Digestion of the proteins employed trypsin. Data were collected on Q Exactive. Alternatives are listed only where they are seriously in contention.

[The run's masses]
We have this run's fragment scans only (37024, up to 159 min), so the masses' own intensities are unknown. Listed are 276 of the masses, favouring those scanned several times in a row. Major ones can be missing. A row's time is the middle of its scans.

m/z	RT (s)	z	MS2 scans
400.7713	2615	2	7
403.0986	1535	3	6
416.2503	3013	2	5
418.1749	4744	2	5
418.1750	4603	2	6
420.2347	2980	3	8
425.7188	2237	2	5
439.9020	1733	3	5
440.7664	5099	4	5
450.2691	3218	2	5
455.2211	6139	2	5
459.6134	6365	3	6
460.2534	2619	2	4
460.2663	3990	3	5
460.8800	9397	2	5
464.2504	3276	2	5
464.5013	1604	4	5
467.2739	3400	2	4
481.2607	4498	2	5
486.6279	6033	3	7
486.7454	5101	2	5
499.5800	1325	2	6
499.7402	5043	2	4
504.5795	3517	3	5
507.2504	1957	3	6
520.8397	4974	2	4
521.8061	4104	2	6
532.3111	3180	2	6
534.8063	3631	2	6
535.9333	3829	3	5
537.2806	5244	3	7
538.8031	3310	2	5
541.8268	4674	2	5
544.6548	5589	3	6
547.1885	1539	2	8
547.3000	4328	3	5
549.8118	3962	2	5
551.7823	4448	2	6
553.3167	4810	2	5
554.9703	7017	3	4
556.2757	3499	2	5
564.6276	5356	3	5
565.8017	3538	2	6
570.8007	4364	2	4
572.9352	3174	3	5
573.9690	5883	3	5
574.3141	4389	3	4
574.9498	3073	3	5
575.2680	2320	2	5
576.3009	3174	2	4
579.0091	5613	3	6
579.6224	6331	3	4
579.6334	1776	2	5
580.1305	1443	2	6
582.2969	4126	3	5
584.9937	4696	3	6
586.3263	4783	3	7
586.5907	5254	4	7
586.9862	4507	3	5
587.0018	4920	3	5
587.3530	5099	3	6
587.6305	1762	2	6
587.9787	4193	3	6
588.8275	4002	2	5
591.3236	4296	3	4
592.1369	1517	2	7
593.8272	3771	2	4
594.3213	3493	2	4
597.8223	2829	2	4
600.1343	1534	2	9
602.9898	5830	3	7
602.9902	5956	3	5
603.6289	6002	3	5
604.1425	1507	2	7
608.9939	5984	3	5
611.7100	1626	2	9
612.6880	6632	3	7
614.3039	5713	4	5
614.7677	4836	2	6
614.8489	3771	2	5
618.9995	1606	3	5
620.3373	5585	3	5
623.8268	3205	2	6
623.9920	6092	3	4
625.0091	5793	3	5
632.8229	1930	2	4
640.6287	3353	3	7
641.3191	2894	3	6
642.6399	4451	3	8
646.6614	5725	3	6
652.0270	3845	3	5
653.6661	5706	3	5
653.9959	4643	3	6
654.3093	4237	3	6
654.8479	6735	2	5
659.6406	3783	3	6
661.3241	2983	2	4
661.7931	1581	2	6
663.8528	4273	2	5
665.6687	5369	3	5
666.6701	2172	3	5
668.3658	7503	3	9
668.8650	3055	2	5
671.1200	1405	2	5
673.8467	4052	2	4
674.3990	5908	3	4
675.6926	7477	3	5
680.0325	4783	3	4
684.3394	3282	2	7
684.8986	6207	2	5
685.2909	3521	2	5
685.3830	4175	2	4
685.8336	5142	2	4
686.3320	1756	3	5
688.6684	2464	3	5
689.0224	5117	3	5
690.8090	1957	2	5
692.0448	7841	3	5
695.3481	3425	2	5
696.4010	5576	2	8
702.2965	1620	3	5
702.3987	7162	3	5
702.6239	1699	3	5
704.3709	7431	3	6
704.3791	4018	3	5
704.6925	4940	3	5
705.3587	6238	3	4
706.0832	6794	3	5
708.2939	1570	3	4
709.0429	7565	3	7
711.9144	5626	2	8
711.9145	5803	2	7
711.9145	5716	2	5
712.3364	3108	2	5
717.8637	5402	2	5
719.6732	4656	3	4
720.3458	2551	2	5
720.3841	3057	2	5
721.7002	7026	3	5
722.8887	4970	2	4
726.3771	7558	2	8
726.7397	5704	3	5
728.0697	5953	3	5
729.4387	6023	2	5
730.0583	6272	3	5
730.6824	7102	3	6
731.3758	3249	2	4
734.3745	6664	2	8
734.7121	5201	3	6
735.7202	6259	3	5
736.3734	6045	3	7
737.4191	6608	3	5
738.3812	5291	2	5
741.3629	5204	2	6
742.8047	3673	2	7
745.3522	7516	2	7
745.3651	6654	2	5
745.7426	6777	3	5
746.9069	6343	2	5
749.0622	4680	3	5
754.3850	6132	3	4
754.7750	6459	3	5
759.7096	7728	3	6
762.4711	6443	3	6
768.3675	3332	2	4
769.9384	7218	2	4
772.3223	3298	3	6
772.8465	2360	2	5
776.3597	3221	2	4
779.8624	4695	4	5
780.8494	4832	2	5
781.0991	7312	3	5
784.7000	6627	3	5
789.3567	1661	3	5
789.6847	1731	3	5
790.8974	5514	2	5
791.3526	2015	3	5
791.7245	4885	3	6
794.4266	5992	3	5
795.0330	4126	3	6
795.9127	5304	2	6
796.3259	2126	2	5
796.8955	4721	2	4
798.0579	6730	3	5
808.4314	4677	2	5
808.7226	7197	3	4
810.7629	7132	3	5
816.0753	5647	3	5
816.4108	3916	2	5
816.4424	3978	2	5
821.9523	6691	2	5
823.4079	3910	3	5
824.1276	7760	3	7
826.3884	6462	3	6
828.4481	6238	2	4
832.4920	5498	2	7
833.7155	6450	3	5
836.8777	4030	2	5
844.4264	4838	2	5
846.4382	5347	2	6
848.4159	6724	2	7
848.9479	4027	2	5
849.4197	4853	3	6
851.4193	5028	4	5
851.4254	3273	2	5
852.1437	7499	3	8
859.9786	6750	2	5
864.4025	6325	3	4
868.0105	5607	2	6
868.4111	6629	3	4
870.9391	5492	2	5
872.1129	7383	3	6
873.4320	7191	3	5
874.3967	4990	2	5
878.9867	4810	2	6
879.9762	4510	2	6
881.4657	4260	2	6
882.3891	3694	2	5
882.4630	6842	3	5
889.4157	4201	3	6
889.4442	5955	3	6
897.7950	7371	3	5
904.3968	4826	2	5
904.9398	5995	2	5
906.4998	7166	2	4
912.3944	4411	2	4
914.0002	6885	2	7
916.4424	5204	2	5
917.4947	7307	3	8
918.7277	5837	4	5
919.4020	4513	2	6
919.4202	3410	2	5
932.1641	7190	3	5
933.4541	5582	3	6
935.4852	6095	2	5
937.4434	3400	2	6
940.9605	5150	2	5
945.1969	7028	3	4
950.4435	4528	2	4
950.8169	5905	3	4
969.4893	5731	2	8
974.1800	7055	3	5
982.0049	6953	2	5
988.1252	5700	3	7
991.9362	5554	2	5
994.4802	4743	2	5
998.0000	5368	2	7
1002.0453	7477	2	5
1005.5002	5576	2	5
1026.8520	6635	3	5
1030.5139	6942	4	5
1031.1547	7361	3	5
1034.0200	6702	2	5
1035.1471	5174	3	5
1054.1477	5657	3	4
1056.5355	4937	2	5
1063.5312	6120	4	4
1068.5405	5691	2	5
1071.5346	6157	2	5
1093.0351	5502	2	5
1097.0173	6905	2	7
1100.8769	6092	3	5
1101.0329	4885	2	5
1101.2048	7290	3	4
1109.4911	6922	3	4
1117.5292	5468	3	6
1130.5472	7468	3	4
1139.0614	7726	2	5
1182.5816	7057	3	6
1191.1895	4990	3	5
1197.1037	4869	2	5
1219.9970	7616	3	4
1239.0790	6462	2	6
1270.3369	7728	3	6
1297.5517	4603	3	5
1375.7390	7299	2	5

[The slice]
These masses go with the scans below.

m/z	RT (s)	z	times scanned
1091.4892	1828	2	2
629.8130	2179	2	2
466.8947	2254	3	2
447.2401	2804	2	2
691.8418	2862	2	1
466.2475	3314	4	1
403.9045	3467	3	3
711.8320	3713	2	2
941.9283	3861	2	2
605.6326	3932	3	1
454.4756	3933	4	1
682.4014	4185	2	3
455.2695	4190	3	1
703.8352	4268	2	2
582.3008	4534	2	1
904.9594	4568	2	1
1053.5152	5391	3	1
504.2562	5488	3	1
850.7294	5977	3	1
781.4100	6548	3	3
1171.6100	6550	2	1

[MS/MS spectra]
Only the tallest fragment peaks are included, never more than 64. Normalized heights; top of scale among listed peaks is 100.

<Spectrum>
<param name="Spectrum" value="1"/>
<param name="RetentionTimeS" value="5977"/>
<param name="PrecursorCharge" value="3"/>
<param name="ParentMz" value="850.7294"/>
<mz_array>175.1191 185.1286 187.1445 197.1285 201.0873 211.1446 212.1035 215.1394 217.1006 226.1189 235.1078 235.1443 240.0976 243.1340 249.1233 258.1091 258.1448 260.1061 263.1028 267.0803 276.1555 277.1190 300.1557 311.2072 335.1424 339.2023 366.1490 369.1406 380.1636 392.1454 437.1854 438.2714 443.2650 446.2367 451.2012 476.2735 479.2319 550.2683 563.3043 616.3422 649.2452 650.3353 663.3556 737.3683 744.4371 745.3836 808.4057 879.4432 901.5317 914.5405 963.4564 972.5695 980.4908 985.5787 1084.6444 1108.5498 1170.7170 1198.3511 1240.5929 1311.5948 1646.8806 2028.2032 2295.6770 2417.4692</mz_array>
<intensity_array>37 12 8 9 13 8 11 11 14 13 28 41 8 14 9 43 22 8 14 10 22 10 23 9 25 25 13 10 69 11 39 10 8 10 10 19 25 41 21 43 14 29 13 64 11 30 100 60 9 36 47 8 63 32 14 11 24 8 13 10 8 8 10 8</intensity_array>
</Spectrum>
Plausible peptides:
#1 LCYVALDFEQEMQTAASSSSLEK: secure
Fragment annotation:
276.1555: y2
476.2735: y4
563.3043: y5
650.3353: y6
737.3683: y7
808.4057: y8
879.4432: y9
980.4908: y10
1108.5498: y11
217.1006: b2
380.1636: b3
479.2319: b4
550.2683: b5
663.3556: b6
1311.5948: b11
258.1448: y2-H2O
963.4564: y10-NH3
185.1286: AL internal
215.1394: LE-CO internal
235.1078: DF-CO internal
240.0976: EQ-H2O internal
243.1340: LE internal
249.1233: FE-CO internal
258.1091: EQ internal
260.1061: MQ internal
263.1028: DF internal
267.0803: CY internal
277.1190: FE internal
300.1557: ALD internal
366.1490: CYV internal
392.1454: DFE internal
437.1854: CYVA internal

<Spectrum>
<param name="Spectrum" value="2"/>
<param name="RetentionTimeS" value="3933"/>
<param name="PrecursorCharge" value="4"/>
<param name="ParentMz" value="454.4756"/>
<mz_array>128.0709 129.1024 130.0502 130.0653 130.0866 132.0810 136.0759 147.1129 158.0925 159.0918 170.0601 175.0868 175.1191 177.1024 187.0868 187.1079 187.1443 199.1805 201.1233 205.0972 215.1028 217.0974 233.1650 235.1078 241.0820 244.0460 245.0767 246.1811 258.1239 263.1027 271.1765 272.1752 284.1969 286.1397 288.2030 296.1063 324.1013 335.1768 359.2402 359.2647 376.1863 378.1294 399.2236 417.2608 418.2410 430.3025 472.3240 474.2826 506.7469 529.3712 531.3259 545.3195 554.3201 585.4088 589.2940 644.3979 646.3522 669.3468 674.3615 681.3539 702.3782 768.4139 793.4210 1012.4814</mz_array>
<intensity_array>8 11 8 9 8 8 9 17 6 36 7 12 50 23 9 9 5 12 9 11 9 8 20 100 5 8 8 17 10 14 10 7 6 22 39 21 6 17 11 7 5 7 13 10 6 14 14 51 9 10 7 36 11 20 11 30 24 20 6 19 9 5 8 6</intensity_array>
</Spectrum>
Plausible peptides:
#1 RFLHDVEDEEAWIR: secure
Fragment annotation:
175.1191: y1
288.2030: y2
474.2826: y3
545.3195: y4
674.3615: y5
417.2608: b3
554.3201: b4
669.3468: b5
335.1768: b5^2+
768.4139: b6
1012.4814: b8
506.7469: b8^2+
158.0925: y1-NH3
271.1765: y2-NH3
159.0918: immonium W

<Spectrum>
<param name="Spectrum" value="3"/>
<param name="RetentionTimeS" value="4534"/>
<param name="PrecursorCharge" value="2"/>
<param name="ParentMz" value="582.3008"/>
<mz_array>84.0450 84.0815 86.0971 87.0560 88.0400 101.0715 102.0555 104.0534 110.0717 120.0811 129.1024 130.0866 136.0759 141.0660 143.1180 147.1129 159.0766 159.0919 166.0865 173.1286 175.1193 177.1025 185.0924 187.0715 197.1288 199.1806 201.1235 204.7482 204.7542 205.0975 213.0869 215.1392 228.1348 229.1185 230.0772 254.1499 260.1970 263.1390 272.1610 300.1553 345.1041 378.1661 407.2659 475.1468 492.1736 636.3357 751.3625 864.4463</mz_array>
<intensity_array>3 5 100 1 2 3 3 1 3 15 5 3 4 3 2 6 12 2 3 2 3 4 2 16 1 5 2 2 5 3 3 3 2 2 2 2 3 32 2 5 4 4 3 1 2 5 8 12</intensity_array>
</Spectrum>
Plausible peptides:
#1 DAILDNDFLK: secure
Fragment annotation:
147.1129: y1
260.1970: y2
407.2659: y3
636.3357: y5
751.3625: y6
864.4463: y7
187.0715: b2
300.1553: b3
129.1024: y1-H2O
130.0866: y1-NH3
88.0400: a1
159.0766: a2
272.1610: a3
201.1235: LD-CO internal
229.1185: LD internal
230.0772: DN internal
345.1041: DND internal
492.1736: DNDF internal
84.0815: immonium K-NH3
86.0971: immonium L/I
87.0560: immonium N
120.0811: immonium F

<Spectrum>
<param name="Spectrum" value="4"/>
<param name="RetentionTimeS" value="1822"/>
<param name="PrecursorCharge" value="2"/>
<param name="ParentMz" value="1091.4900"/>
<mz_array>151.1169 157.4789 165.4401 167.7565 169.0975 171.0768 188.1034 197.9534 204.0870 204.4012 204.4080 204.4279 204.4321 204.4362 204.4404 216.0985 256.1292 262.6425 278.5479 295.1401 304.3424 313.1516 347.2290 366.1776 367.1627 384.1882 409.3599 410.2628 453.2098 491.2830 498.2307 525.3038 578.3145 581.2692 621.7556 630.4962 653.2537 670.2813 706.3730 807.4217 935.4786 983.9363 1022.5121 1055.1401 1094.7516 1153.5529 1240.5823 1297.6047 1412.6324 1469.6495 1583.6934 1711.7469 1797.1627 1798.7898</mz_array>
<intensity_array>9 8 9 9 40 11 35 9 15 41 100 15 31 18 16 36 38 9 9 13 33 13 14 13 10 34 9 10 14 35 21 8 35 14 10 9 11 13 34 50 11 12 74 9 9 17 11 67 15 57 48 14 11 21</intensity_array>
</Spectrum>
Plausible peptides:
#1 NTPASGANGDGSMSQTQSGSTVK: secure
Fragment annotation:
347.2290: y3
491.2830: y5
578.3145: y6
706.3730: y7
807.4217: y8
935.4786: y9
1022.5121: y10
1153.5529: y11
1240.5823: y12
1297.6047: y13
1412.6324: y14
1469.6495: y15
1583.6934: y16
1711.7469: y18
1798.7898: y19
983.9363: y21^2+
216.0985: b2
313.1516: b3
384.1882: b4
295.1401: b3-H2O
366.1776: b4-H2O
367.1627: b4-NH3
453.2098: b5-H2O
581.2692: b7-H2O
188.1034: a2
169.0975: PA internal
256.1292: PAS internal
498.2307: PASGAN internal

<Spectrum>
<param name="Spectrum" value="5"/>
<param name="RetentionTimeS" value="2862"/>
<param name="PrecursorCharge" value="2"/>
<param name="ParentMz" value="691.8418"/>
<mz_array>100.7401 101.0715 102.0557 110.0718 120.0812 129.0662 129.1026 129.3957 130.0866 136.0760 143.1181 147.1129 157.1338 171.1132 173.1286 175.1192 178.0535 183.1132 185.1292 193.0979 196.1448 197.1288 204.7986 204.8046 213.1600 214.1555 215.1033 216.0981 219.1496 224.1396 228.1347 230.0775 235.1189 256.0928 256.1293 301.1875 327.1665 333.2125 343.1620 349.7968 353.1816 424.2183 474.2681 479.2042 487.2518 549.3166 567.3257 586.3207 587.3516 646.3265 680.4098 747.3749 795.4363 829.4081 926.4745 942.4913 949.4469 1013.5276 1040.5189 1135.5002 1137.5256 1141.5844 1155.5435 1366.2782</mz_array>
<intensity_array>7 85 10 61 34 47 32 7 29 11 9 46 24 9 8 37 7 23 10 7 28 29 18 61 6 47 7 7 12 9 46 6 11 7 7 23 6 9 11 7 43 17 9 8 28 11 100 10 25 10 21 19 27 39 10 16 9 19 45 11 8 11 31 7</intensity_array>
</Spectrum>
Plausible peptides:
#1 GAVDGGMDIPHSVK: secure
Fragment annotation:
147.1129: y1
333.2125: y3
567.3257: y5
680.4098: y6
795.4363: y7
926.4745: y8
1040.5189: y10
1155.5435: y11
129.0662: b2
228.1347: b3
343.1620: b4
129.1026: y1-H2O
130.0866: y1-NH3
549.3166: y5-H2O
101.0715: a2
143.1181: AV-CO internal
171.1132: AV internal
215.1033: VD internal
230.0775: DGG internal
235.1189: PH internal
110.0718: immonium H

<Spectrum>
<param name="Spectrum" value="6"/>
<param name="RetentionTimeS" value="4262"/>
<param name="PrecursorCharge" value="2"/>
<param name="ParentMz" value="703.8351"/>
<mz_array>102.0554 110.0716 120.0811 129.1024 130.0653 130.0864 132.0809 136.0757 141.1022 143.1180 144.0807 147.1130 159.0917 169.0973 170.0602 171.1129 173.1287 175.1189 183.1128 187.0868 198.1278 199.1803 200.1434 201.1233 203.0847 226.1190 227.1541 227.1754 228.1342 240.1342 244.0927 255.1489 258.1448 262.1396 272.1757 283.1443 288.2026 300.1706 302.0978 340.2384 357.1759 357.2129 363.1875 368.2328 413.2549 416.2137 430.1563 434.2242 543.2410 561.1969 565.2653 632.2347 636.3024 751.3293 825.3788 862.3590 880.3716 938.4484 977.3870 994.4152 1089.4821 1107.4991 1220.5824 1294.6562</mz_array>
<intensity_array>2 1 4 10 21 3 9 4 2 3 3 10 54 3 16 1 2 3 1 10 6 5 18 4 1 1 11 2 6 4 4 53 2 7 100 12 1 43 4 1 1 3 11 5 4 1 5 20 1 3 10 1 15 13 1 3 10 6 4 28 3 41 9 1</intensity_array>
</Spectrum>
Plausible peptides:
#1 WLLNEDAMATDK: secure
Fragment annotation:
147.1130: y1
262.1396: y2
363.1875: y3
434.2242: y4
565.2653: y5
636.3024: y6
751.3293: y7
880.3716: y8
994.4152: y9
1107.4991: y10
1220.5824: y11
300.1706: b2
413.2549: b3
129.1024: y1-H2O
130.0864: y1-NH3
416.2137: y4-H2O
862.3590: y8-H2O
977.3870: y9-NH3
1089.4821: y10-H2O
825.3788: b7-NH3
272.1757: a2
199.1803: LL-CO internal
203.0847: AM internal
227.1754: LL internal
228.1342: LN internal
244.0927: NE internal
357.1759: LNE internal
430.1563: NEDA internal
102.0554: immonium E
159.0917: immonium W

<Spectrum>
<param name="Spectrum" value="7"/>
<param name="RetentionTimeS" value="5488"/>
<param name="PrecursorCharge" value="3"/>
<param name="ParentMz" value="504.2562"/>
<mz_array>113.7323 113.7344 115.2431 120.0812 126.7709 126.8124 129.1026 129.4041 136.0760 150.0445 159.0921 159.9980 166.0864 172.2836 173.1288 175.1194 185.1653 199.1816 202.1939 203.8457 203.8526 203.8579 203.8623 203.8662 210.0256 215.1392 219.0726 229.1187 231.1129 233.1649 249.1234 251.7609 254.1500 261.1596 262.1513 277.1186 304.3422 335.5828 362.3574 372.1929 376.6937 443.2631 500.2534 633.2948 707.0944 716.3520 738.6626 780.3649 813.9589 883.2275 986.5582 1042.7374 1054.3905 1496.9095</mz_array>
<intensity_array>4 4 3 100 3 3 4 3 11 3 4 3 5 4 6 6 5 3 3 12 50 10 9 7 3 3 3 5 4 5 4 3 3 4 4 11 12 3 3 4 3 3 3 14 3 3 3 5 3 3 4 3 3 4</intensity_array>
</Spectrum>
Plausible peptides:
#1 EFLVEIFENQSR: probable
Fragment annotation:
175.1194: y1
262.1513: y2
633.2948: y5
780.3649: y6
277.1186: b2
372.1929: b3-H2O
249.1234: a2
120.0812: immonium F

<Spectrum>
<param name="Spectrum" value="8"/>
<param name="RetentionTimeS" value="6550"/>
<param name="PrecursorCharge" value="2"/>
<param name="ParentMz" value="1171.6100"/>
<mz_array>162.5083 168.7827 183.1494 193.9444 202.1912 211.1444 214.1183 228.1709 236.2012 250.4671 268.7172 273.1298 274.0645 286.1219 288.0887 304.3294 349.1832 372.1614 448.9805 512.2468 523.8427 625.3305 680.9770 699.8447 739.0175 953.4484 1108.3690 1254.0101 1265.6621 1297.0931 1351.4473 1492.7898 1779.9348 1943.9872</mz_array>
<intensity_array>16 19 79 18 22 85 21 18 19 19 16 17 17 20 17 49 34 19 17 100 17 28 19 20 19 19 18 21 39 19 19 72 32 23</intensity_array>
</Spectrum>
Plausible peptides:
#1 GMPLYSTVNLNNWLLIYSSR as its M+1 isotope: probable
Fragment annotation:
349.1832: y3
512.2468: y4
625.3305: y5
1265.6621: y10
1492.7898: y12
1779.9348: y15
286.1219: b3

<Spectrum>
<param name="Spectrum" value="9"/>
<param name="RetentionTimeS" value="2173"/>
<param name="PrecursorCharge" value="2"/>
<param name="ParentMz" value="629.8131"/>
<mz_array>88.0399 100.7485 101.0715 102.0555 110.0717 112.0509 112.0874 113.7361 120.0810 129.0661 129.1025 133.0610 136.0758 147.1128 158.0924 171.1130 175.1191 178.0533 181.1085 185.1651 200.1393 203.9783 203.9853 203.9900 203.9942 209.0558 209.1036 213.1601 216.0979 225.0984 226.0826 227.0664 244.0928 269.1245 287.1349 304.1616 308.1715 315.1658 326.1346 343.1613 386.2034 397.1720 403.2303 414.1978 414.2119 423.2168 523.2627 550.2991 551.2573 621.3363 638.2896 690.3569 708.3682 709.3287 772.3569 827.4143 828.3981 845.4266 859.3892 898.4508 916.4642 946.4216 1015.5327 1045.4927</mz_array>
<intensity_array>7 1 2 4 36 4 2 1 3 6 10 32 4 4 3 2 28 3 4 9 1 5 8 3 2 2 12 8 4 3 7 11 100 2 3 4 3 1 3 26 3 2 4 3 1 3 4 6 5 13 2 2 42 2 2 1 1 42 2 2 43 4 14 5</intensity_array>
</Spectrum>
Plausible peptides:
#1 DQVAHSAFVER: secure
Fragment annotation:
175.1191: y1
304.1616: y2
403.2303: y3
550.2991: y4
621.3363: y5
708.3682: y6
845.4266: y7
423.2168: y7^2+
916.4642: y8
1015.5327: y9
244.0928: b2
343.1613: b3
414.1978: b4
551.2573: b5
638.2896: b6
709.3287: b7
158.0924: y1-NH3
287.1349: y2-NH3
386.2034: y3-NH3
690.3569: y6-H2O
827.4143: y7-H2O
828.3981: y7-NH3
414.2119: y7-H2O^2+
898.4508: y8-H2O
226.0826: b2-H2O
227.0664: b2-NH3
326.1346: b3-NH3
397.1720: b4-NH3
88.0399: a1
216.0979: a2
315.1658: a3
523.2627: a5
171.1130: VA internal
181.1085: AH-CO internal
209.1036: AH internal
225.0984: HS internal
308.1715: VAH internal
101.0715: immonium Q
102.0555: immonium E
110.0717: immonium H
112.0874: immonium R-NH3
120.0810: immonium F

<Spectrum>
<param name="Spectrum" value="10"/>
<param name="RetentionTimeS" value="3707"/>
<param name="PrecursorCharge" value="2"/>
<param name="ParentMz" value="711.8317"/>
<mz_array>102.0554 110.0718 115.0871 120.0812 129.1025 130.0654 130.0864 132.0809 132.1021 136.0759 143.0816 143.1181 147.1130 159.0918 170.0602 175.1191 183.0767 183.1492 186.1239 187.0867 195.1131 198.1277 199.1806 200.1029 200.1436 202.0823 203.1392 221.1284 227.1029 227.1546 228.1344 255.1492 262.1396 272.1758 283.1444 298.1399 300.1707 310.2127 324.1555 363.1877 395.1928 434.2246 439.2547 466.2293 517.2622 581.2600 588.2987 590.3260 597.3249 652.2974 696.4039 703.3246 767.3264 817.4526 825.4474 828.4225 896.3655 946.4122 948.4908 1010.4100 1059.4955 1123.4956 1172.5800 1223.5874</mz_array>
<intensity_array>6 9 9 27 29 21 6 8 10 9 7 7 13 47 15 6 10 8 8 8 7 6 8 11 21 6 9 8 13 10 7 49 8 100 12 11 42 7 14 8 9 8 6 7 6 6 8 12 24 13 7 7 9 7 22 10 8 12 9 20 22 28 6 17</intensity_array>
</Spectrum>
Relative to scan 6, the neutral mass is about 15.99 Da heavier. Recurring here: scan 6's b2, y1, y2, y3 and y4. Moved by the same mass: that scan's y5 to 581.2600, y6 to 652.2974, y7 to 767.3264, y8 to 896.3655, y9 to 1010.4100.
Plausible peptides:
#1 WLLNEDAM[+15.9949]ATDK: secure
Fragment annotation:
147.1130: y1
262.1396: y2
363.1877: y3
434.2246: y4
581.2600: y5
652.2974: y6
767.3264: y7
896.3655: y8
1010.4100: y9
1123.4956: y10
300.1707: b2
129.1025: y1-H2O
130.0864: y1-NH3
517.2622: y5-CH4SO
588.2987: y6-CH4SO
946.4122: y9-CH4SO
1059.4955: y10-CH4SO
1172.5800: y11-CH4SO
272.1758: a2
703.3246: precursor-NH3^2+
102.0554: immonium E
159.0918: immonium W

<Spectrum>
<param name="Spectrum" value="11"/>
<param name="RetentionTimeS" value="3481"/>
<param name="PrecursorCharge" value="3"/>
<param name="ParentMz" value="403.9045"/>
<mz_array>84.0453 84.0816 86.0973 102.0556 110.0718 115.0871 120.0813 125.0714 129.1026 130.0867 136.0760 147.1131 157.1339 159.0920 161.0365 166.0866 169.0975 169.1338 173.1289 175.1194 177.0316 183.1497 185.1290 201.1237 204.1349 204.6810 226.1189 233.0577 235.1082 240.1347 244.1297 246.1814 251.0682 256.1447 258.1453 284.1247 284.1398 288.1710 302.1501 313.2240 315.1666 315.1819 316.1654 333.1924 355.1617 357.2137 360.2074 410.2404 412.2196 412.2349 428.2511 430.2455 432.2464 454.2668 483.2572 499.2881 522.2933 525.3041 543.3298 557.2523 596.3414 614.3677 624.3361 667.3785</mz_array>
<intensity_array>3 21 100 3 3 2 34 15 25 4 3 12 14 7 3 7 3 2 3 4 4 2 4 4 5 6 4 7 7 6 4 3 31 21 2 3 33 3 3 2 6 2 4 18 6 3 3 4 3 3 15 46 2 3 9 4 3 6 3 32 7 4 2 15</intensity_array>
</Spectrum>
Plausible peptides:
#1 ALKDPAAIPWK: secure
Fragment annotation:
147.1131: y1
333.1924: y2
430.2455: y3
543.3298: y4
614.3677: y5
185.1290: b2
313.2240: b3
428.2511: b4
525.3041: b5
596.3414: b6
667.3785: b7
129.1026: y1-H2O
130.0867: y1-NH3
315.1819: y2-H2O
316.1654: y2-NH3
412.2349: y3-H2O
410.2404: b4-H2O
157.1339: a2
169.0975: PA internal
240.1347: PAA internal
244.1297: KD internal
256.1447: PW-CO internal
284.1247: DPA internal
284.1398: PW internal
355.1617: DPAA internal
357.2137: LKD internal
412.2196: KDPA internal
454.2668: LKDP internal
84.0816: immonium K-NH3
86.0973: immonium L/I
159.0920: immonium W

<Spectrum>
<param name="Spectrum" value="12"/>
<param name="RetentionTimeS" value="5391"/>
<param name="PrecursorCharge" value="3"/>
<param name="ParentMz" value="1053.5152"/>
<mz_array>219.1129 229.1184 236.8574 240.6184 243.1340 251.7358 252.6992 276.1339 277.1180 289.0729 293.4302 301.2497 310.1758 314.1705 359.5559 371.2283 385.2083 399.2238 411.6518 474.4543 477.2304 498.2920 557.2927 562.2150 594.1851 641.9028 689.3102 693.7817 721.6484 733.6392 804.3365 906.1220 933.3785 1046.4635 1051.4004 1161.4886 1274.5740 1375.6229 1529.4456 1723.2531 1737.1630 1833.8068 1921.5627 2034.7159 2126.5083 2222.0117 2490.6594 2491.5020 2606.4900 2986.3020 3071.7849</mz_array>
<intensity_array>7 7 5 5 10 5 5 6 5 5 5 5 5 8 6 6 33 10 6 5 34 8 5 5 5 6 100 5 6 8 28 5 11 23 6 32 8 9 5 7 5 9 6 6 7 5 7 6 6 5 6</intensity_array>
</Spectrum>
Plausible peptides:
#1 AVVDLSQLEIEKPTEMTLDLEDPDGGSEK: probable
Fragment annotation:
477.2304: y5
689.3102: y7
804.3365: y8
933.3785: y9
1046.4635: y10
1161.4886: y11
1274.5740: y12
1375.6229: y13
1833.8068: y17
385.2083: b4
498.2920: b5
229.1184: DL internal
243.1340: LE internal
314.1705: VVD internal
371.2283: IEK internal

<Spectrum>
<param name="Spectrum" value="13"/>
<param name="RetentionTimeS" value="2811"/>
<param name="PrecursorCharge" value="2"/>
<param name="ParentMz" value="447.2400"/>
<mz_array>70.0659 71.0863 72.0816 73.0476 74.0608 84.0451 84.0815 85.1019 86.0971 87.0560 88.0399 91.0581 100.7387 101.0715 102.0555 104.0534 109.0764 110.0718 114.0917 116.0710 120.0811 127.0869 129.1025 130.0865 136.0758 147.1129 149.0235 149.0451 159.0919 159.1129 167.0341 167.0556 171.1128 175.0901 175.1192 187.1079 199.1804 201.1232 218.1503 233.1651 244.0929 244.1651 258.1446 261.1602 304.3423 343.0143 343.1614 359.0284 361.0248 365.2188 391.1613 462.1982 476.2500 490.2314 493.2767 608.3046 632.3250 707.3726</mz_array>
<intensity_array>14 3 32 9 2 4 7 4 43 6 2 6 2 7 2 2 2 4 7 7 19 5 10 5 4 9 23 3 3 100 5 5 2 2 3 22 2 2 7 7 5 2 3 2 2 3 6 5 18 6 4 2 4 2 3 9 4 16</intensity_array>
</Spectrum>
Plausible peptides:
#1 SVVDQFAK: secure
Fragment annotation:
147.1129: y1
218.1503: y2
365.2188: y3
493.2767: y4
608.3046: y5
707.3726: y6
187.1079: b2
129.1025: y1-H2O
130.0865: y1-NH3
201.1232: y2-NH3
476.2500: y4-NH3
159.1129: a2
244.0929: DQ internal
343.1614: VDQ internal
391.1613: DQF internal
462.1982: DQFA internal
490.2314: VDQF internal
72.0816: immonium V
84.0451: immonium Q-NH3
84.0815: immonium K-NH3
88.0399: immonium D
101.0715: immonium Q
120.0811: immonium F

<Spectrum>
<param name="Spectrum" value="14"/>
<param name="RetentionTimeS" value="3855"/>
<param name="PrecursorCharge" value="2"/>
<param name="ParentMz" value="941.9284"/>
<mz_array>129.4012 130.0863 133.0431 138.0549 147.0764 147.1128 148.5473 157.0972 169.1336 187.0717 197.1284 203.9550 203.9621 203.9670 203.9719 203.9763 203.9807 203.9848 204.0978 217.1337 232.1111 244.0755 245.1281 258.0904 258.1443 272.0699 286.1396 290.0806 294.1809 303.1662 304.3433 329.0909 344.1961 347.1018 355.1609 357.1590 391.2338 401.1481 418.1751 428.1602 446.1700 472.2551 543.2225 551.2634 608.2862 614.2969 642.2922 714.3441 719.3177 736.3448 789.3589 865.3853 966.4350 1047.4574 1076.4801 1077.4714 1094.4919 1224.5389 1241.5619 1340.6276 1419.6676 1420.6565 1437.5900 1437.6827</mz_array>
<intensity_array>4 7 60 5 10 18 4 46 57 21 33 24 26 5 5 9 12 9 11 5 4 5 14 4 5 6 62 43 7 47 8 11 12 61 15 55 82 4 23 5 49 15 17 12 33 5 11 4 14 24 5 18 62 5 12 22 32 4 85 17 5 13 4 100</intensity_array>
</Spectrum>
Plausible peptides:
#1 VGEC[+57.0215]PVFQTEQGC[+57.0215]PFK: secure
Fragment annotation:
147.1128: y1
294.1809: y2
391.2338: y3
551.2634: y4
608.2862: y5
736.3448: y6
865.3853: y7
966.4350: y8
1094.4919: y9
1241.5619: y10
1340.6276: y11
1437.6827: y12
157.0972: b2
286.1396: b3
446.1700: b4
543.2225: b5
642.2922: b6
789.3589: b7
130.0863: y1-NH3
719.3177: y6-NH3
1076.4801: y9-H2O
1077.4714: y9-NH3
1224.5389: y10-NH3
1419.6676: y12-H2O
1420.6565: y12-NH3
428.1602: b4-H2O
258.1443: a3
418.1751: a4
614.2969: a6
169.1336: PV-CO internal
187.0717: GE internal
197.1284: PV internal
217.1337: PF-CO internal
245.1281: PF internal
258.0904: C[+57.0215]P internal
272.0699: EC[+57.0215]-H2O internal
290.0806: EC[+57.0215] internal
329.0909: GEC[+57.0215]-H2O internal
344.1961: PVF internal
347.1018: GEC[+57.0215] internal
357.1590: C[+57.0215]PV internal
472.2551: PVFQ internal
133.0431: immonium C(cam)

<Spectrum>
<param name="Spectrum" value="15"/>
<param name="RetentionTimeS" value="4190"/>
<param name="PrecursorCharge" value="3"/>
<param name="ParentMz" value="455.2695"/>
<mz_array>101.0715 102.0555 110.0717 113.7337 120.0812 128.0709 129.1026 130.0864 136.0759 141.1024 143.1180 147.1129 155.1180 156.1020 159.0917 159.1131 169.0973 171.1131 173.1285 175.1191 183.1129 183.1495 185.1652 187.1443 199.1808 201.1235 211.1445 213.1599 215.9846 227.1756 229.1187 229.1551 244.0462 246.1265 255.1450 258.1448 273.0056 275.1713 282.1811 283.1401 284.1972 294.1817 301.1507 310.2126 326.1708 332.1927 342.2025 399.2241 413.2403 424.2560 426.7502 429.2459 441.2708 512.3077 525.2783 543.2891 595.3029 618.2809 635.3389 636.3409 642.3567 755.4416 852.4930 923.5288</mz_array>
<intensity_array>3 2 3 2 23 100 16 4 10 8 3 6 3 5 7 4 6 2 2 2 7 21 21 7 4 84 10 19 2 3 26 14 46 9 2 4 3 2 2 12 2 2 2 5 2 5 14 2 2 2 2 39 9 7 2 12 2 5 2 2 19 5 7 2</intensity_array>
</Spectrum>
Plausible peptides:
#1 DILVAPIVNPGQK: secure
Fragment annotation:
147.1129: y1
275.1713: y2
332.1927: y3
429.2459: y4
543.2891: y5
642.3567: y6
755.4416: y7
852.4930: y8
426.7502: y8^2+
923.5288: y9
229.1187: b2
342.2025: b3
441.2708: b4
512.3077: b5
129.1026: y1-H2O
130.0864: y1-NH3
258.1448: y2-NH3
201.1235: a2
282.1811: API internal
283.1401: PGQ internal
284.1972: LVA internal
310.2126: PIV internal
424.2560: PIVN internal
101.0715: immonium Q

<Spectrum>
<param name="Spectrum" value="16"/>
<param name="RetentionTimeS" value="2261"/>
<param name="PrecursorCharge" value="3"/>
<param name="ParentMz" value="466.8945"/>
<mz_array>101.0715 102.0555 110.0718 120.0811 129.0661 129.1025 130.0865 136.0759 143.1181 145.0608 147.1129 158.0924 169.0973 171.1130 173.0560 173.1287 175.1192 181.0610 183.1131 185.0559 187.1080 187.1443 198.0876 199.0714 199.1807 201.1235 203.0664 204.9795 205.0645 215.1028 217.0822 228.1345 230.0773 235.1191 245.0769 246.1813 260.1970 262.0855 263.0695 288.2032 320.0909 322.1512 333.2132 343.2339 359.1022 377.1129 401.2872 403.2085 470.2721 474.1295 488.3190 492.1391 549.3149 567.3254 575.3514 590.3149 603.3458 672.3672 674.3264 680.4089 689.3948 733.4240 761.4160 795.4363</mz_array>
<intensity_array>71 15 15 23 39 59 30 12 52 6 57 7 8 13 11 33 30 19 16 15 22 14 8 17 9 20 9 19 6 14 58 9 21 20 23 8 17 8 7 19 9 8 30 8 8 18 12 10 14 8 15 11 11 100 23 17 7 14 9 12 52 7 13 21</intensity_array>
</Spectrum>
Against scan 5, this peptide measures about 15.99 Da heavier. Recurring here: scan 5's b2, b3, y1, y3, y5, y6 and y7.
Plausible peptides:
#1 GAVDGGM[+15.9949]DIPHSVK: secure
Fragment annotation:
147.1129: y1
246.1813: y2
333.2132: y3
470.2721: y4
567.3254: y5
680.4089: y6
795.4363: y7
129.0661: b2
228.1345: b3
129.1025: y1-H2O
130.0865: y1-NH3
549.3149: y5-H2O
101.0715: a2
230.0773: DGG internal
262.0855: GGM[+15.9949] internal
320.0909: GM[+15.9949]D internal
322.1512: PHS internal
377.1129: DGGM[+15.9949] internal
110.0718: immonium H

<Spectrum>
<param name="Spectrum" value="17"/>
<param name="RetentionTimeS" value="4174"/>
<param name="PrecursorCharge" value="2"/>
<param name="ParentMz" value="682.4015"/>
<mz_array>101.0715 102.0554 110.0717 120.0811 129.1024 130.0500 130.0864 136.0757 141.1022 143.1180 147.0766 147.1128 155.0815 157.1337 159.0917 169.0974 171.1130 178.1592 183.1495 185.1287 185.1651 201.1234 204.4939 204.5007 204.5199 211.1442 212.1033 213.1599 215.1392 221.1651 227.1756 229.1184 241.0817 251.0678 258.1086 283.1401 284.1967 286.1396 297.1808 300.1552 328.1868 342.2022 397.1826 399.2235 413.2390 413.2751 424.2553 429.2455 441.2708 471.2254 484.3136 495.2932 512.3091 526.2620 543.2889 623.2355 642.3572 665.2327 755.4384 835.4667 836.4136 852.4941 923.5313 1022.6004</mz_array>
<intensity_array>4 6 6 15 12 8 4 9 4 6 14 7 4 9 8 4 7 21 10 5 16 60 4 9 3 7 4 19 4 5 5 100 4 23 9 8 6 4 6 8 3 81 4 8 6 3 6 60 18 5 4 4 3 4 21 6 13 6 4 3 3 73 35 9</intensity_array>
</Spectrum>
The same neutral mass as scan 15, at another charge and at about the same time. Shared peaks include scan 15's b5, y1, y4, y5, y6, y7, y8 and y9.
Plausible peptides:
#1 DILVAPIVNPGQK: secure
Fragment annotation:
147.1128: y1
429.2455: y4
543.2889: y5
642.3572: y6
755.4384: y7
852.4941: y8
923.5313: y9
1022.6004: y10
229.1184: b2
342.2022: b3
441.2708: b4
512.3091: b5
129.1024: y1-H2O
130.0864: y1-NH3
526.2620: y5-NH3
835.4667: y8-NH3
201.1234: a2
413.2751: a4
484.3136: a5
141.1022: AP-CO internal
143.1180: VA-CO internal
155.0815: PG internal
169.0974: AP internal
171.1130: VA internal
183.1495: PI-CO internal
185.1651: LV-CO internal
211.1442: PI internal
212.1033: NP internal
213.1599: LV internal
227.1756: IL internal
283.1401: PGQ internal
284.1967: LVA internal
397.1826: NPGQ internal
424.2553: PIVN internal
101.0715: immonium Q

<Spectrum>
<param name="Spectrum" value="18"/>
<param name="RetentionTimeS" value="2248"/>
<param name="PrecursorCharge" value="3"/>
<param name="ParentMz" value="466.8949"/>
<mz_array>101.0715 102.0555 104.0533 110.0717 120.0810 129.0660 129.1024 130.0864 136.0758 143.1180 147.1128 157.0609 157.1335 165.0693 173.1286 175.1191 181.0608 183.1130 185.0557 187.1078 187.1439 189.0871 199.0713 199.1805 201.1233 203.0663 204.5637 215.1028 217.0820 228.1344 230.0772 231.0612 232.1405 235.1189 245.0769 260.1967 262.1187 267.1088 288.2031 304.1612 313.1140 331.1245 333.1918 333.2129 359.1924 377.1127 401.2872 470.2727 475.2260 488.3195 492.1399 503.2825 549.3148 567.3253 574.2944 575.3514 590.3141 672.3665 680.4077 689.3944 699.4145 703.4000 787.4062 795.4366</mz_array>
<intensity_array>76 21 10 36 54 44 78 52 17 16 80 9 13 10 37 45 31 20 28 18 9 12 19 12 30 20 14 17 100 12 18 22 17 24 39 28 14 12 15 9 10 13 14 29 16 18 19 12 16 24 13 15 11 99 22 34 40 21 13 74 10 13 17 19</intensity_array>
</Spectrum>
Same precursor as scan 16 and at about the same time. Shared peaks include that scan's b2, b3, y1, y3, y4, y5, y6 and y7.
Plausible peptides:
#1 GAVDGGM[+15.9949]DIPHSVK: secure
Fragment annotation:
147.1128: y1
333.2129: y3
470.2727: y4
567.3253: y5
680.4077: y6
795.4366: y7
129.0660: b2
228.1344: b3
129.1024: y1-H2O
130.0864: y1-NH3
549.3148: y5-H2O
101.0715: a2
230.0772: DGG internal
377.1127: DGGM[+15.9949] internal
104.0533: immonium M
110.0717: immonium H

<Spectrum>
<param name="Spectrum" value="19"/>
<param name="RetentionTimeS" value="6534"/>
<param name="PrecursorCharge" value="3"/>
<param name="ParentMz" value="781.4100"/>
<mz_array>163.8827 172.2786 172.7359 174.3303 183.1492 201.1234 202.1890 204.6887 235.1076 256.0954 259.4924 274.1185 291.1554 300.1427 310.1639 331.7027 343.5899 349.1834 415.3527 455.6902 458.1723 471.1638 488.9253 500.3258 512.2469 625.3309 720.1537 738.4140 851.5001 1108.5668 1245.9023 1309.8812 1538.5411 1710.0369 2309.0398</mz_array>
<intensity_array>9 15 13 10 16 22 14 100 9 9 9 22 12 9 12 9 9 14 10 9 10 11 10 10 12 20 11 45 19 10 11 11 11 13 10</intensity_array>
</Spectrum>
Plausible peptides:
#1 GMPLYSTVNLNNWLLIYSSR as its M+1 isotope: probable
Fragment annotation:
349.1834: y3
512.2469: y4
625.3309: y5
738.4140: y6
851.5001: y7

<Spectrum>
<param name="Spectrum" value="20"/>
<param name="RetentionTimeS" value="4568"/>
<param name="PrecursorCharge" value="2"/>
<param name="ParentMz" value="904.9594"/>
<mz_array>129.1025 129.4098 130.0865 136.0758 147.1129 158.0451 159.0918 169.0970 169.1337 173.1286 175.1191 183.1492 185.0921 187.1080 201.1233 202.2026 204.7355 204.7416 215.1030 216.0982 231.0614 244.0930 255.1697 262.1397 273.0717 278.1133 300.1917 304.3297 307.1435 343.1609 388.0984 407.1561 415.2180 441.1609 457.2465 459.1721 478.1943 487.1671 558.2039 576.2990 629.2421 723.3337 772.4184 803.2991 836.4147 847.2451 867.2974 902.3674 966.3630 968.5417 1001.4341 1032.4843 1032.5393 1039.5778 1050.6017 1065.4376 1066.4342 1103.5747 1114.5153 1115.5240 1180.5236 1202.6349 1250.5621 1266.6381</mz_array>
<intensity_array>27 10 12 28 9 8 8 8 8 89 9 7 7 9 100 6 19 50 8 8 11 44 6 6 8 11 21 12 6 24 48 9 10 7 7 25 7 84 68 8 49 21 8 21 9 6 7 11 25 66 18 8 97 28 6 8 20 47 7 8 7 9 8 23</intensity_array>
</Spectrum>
Plausible peptides:
#1 SLVDQYAPVIM[+15.9949]SNIDK: secure
Fragment annotation:
147.1129: y1
262.1397: y2
576.2990: y5
723.3337: y6
836.4147: y7
1032.5393: y9
1103.5747: y10
1266.6381: y11
201.1233: b2
300.1917: b3
415.2180: b4
129.1025: y1-H2O
130.0865: y1-NH3
772.4184: y7-CH4SO
968.5417: y9-CH4SO
1039.5778: y10-CH4SO
1202.6349: y11-CH4SO
173.1286: a2
343.1609: VDQ internal
407.1561: DQY internal
457.2465: PVIM[+15.9949] internal
478.1943: DQYA internal
136.0758: immonium Y

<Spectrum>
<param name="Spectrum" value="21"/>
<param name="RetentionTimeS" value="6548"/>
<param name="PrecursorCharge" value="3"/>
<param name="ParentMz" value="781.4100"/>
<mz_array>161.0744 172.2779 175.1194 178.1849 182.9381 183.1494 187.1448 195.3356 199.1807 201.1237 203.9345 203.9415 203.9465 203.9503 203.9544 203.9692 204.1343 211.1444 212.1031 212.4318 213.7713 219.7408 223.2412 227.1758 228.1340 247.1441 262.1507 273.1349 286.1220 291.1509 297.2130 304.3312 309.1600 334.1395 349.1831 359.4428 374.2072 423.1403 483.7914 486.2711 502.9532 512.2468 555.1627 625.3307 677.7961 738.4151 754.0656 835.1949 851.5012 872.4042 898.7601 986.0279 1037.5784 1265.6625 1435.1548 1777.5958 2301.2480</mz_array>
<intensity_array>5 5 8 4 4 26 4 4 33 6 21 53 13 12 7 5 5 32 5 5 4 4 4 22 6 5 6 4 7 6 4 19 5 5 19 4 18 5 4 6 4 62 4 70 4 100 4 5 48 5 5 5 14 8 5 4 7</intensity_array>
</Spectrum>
Plausible peptides:
#1 GMPLYSTVNLNNWLLIYSSR as its M+1 isotope: secure
Fragment annotation:
175.1194: y1
262.1507: y2
349.1831: y3
512.2468: y4
625.3307: y5
738.4151: y6
851.5012: y7
1037.5784: y8
1265.6625: y10
286.1220: b3
161.0744: a2
183.1494: PL-CO internal
199.1807: LL-CO internal
201.1237: TV internal
211.1444: PL internal
227.1758: LL internal
228.1340: NL internal
374.2072: PLY internal

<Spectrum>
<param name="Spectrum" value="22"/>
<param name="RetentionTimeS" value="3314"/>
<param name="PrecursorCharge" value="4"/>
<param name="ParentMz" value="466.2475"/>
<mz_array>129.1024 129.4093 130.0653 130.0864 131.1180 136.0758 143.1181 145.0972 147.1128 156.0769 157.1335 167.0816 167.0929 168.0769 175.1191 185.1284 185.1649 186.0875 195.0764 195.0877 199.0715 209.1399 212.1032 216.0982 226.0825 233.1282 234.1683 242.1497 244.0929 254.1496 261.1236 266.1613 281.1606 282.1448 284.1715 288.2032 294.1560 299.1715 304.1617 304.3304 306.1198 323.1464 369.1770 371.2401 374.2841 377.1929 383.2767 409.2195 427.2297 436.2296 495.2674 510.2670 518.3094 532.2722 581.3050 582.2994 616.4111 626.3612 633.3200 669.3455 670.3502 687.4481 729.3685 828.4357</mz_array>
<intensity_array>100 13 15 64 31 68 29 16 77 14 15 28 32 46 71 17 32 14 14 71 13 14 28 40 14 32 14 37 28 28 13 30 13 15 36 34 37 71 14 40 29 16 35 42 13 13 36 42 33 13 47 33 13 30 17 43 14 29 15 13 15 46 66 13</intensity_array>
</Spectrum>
Plausible peptides:
#1 QGLQTALQGHVFSPNHK: secure
Fragment annotation:
147.1128: y1
284.1715: y2
495.2674: y4
582.2994: y5
729.3685: y6
828.4357: y7
186.0875: b2
299.1715: b3
427.2297: b4
129.1024: y1-H2O
130.0864: y1-NH3
266.1613: y2-H2O
168.0769: b2-H2O
281.1606: b3-H2O
282.1448: b3-NH3
409.2195: b4-H2O
510.2670: b5-H2O
581.3050: b6-H2O
294.1560: GHV internal
323.1464: QGH internal
436.2296: LQGH internal

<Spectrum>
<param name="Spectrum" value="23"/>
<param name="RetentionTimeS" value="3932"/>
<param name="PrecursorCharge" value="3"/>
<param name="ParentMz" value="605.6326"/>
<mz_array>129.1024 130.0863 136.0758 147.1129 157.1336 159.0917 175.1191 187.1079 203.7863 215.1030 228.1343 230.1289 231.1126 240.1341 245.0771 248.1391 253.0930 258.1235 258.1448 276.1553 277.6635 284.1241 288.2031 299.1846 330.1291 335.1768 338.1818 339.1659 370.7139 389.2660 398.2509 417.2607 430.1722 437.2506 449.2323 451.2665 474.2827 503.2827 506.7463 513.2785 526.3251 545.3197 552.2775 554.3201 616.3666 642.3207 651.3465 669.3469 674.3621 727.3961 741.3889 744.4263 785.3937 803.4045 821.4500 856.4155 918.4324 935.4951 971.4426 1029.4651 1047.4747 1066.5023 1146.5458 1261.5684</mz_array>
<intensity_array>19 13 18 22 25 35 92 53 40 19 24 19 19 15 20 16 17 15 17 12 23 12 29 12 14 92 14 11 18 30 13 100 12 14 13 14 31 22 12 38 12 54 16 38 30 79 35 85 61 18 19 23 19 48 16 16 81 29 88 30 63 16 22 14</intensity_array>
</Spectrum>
Same neutral mass as scan 2, at another charge and at about the same time. The peaks in common include scan 2's b5, b5^2+, b8^2+, y1, y2, y3, y4 and y5.
Plausible peptides:
#1 RFLHDVEDEEAWIR: secure
Fragment annotation:
175.1191: y1
288.2031: y2
474.2827: y3
545.3197: y4
674.3621: y5
803.4045: y6
918.4324: y7
1047.4747: y8
1146.5458: y9
1261.5684: y10
417.2607: b3
554.3201: b4
277.6635: b4^2+
669.3469: b5
335.1768: b5^2+
449.2323: b7^2+
506.7463: b8^2+
785.3937: y6-H2O
1029.4651: y8-H2O
389.2660: a3
526.3251: a4
187.1079: DV-CO internal
215.1030: DV internal
230.1289: AW-CO internal
245.0771: ED internal
253.0930: HD internal
258.1235: AW internal
330.1291: EEA internal
159.0917: immonium W

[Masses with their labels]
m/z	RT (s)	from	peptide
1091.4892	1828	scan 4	NTPASGANGDGSMSQTQSGSTVK
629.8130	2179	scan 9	DQVAHSAFVER
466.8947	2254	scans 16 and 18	GAVDGGM[+15.9949]DIPHSVK
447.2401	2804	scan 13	SVVDQFAK
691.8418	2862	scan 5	GAVDGGMDIPHSVK
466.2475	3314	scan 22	QGLQTALQGHVFSPNHK
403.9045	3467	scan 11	ALKDPAAIPWK
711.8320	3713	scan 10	WLLNEDAM[+15.9949]ATDK
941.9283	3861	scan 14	VGEC[+57.0215]PVFQTEQGC[+57.0215]PFK
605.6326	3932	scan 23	RFLHDVEDEEAWIR
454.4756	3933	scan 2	RFLHDVEDEEAWIR
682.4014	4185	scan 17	DILVAPIVNPGQK
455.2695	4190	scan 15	DILVAPIVNPGQK
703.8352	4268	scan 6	WLLNEDAMATDK
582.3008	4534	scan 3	DAILDNDFLK
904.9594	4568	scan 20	SLVDQYAPVIM[+15.9949]SNIDK
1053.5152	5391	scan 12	AVVDLSQLEIEKPTEMTLDLEDPDGGSEK
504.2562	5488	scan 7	EFLVEIFENQSR
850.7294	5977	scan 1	LCYVALDFEQEMQTAASSSSLEK
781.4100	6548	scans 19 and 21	GMPLYSTVNLNNWLLIYSSR as its M+1 isotope
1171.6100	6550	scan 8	GMPLYSTVNLNNWLLIYSSR as its M+1 isotope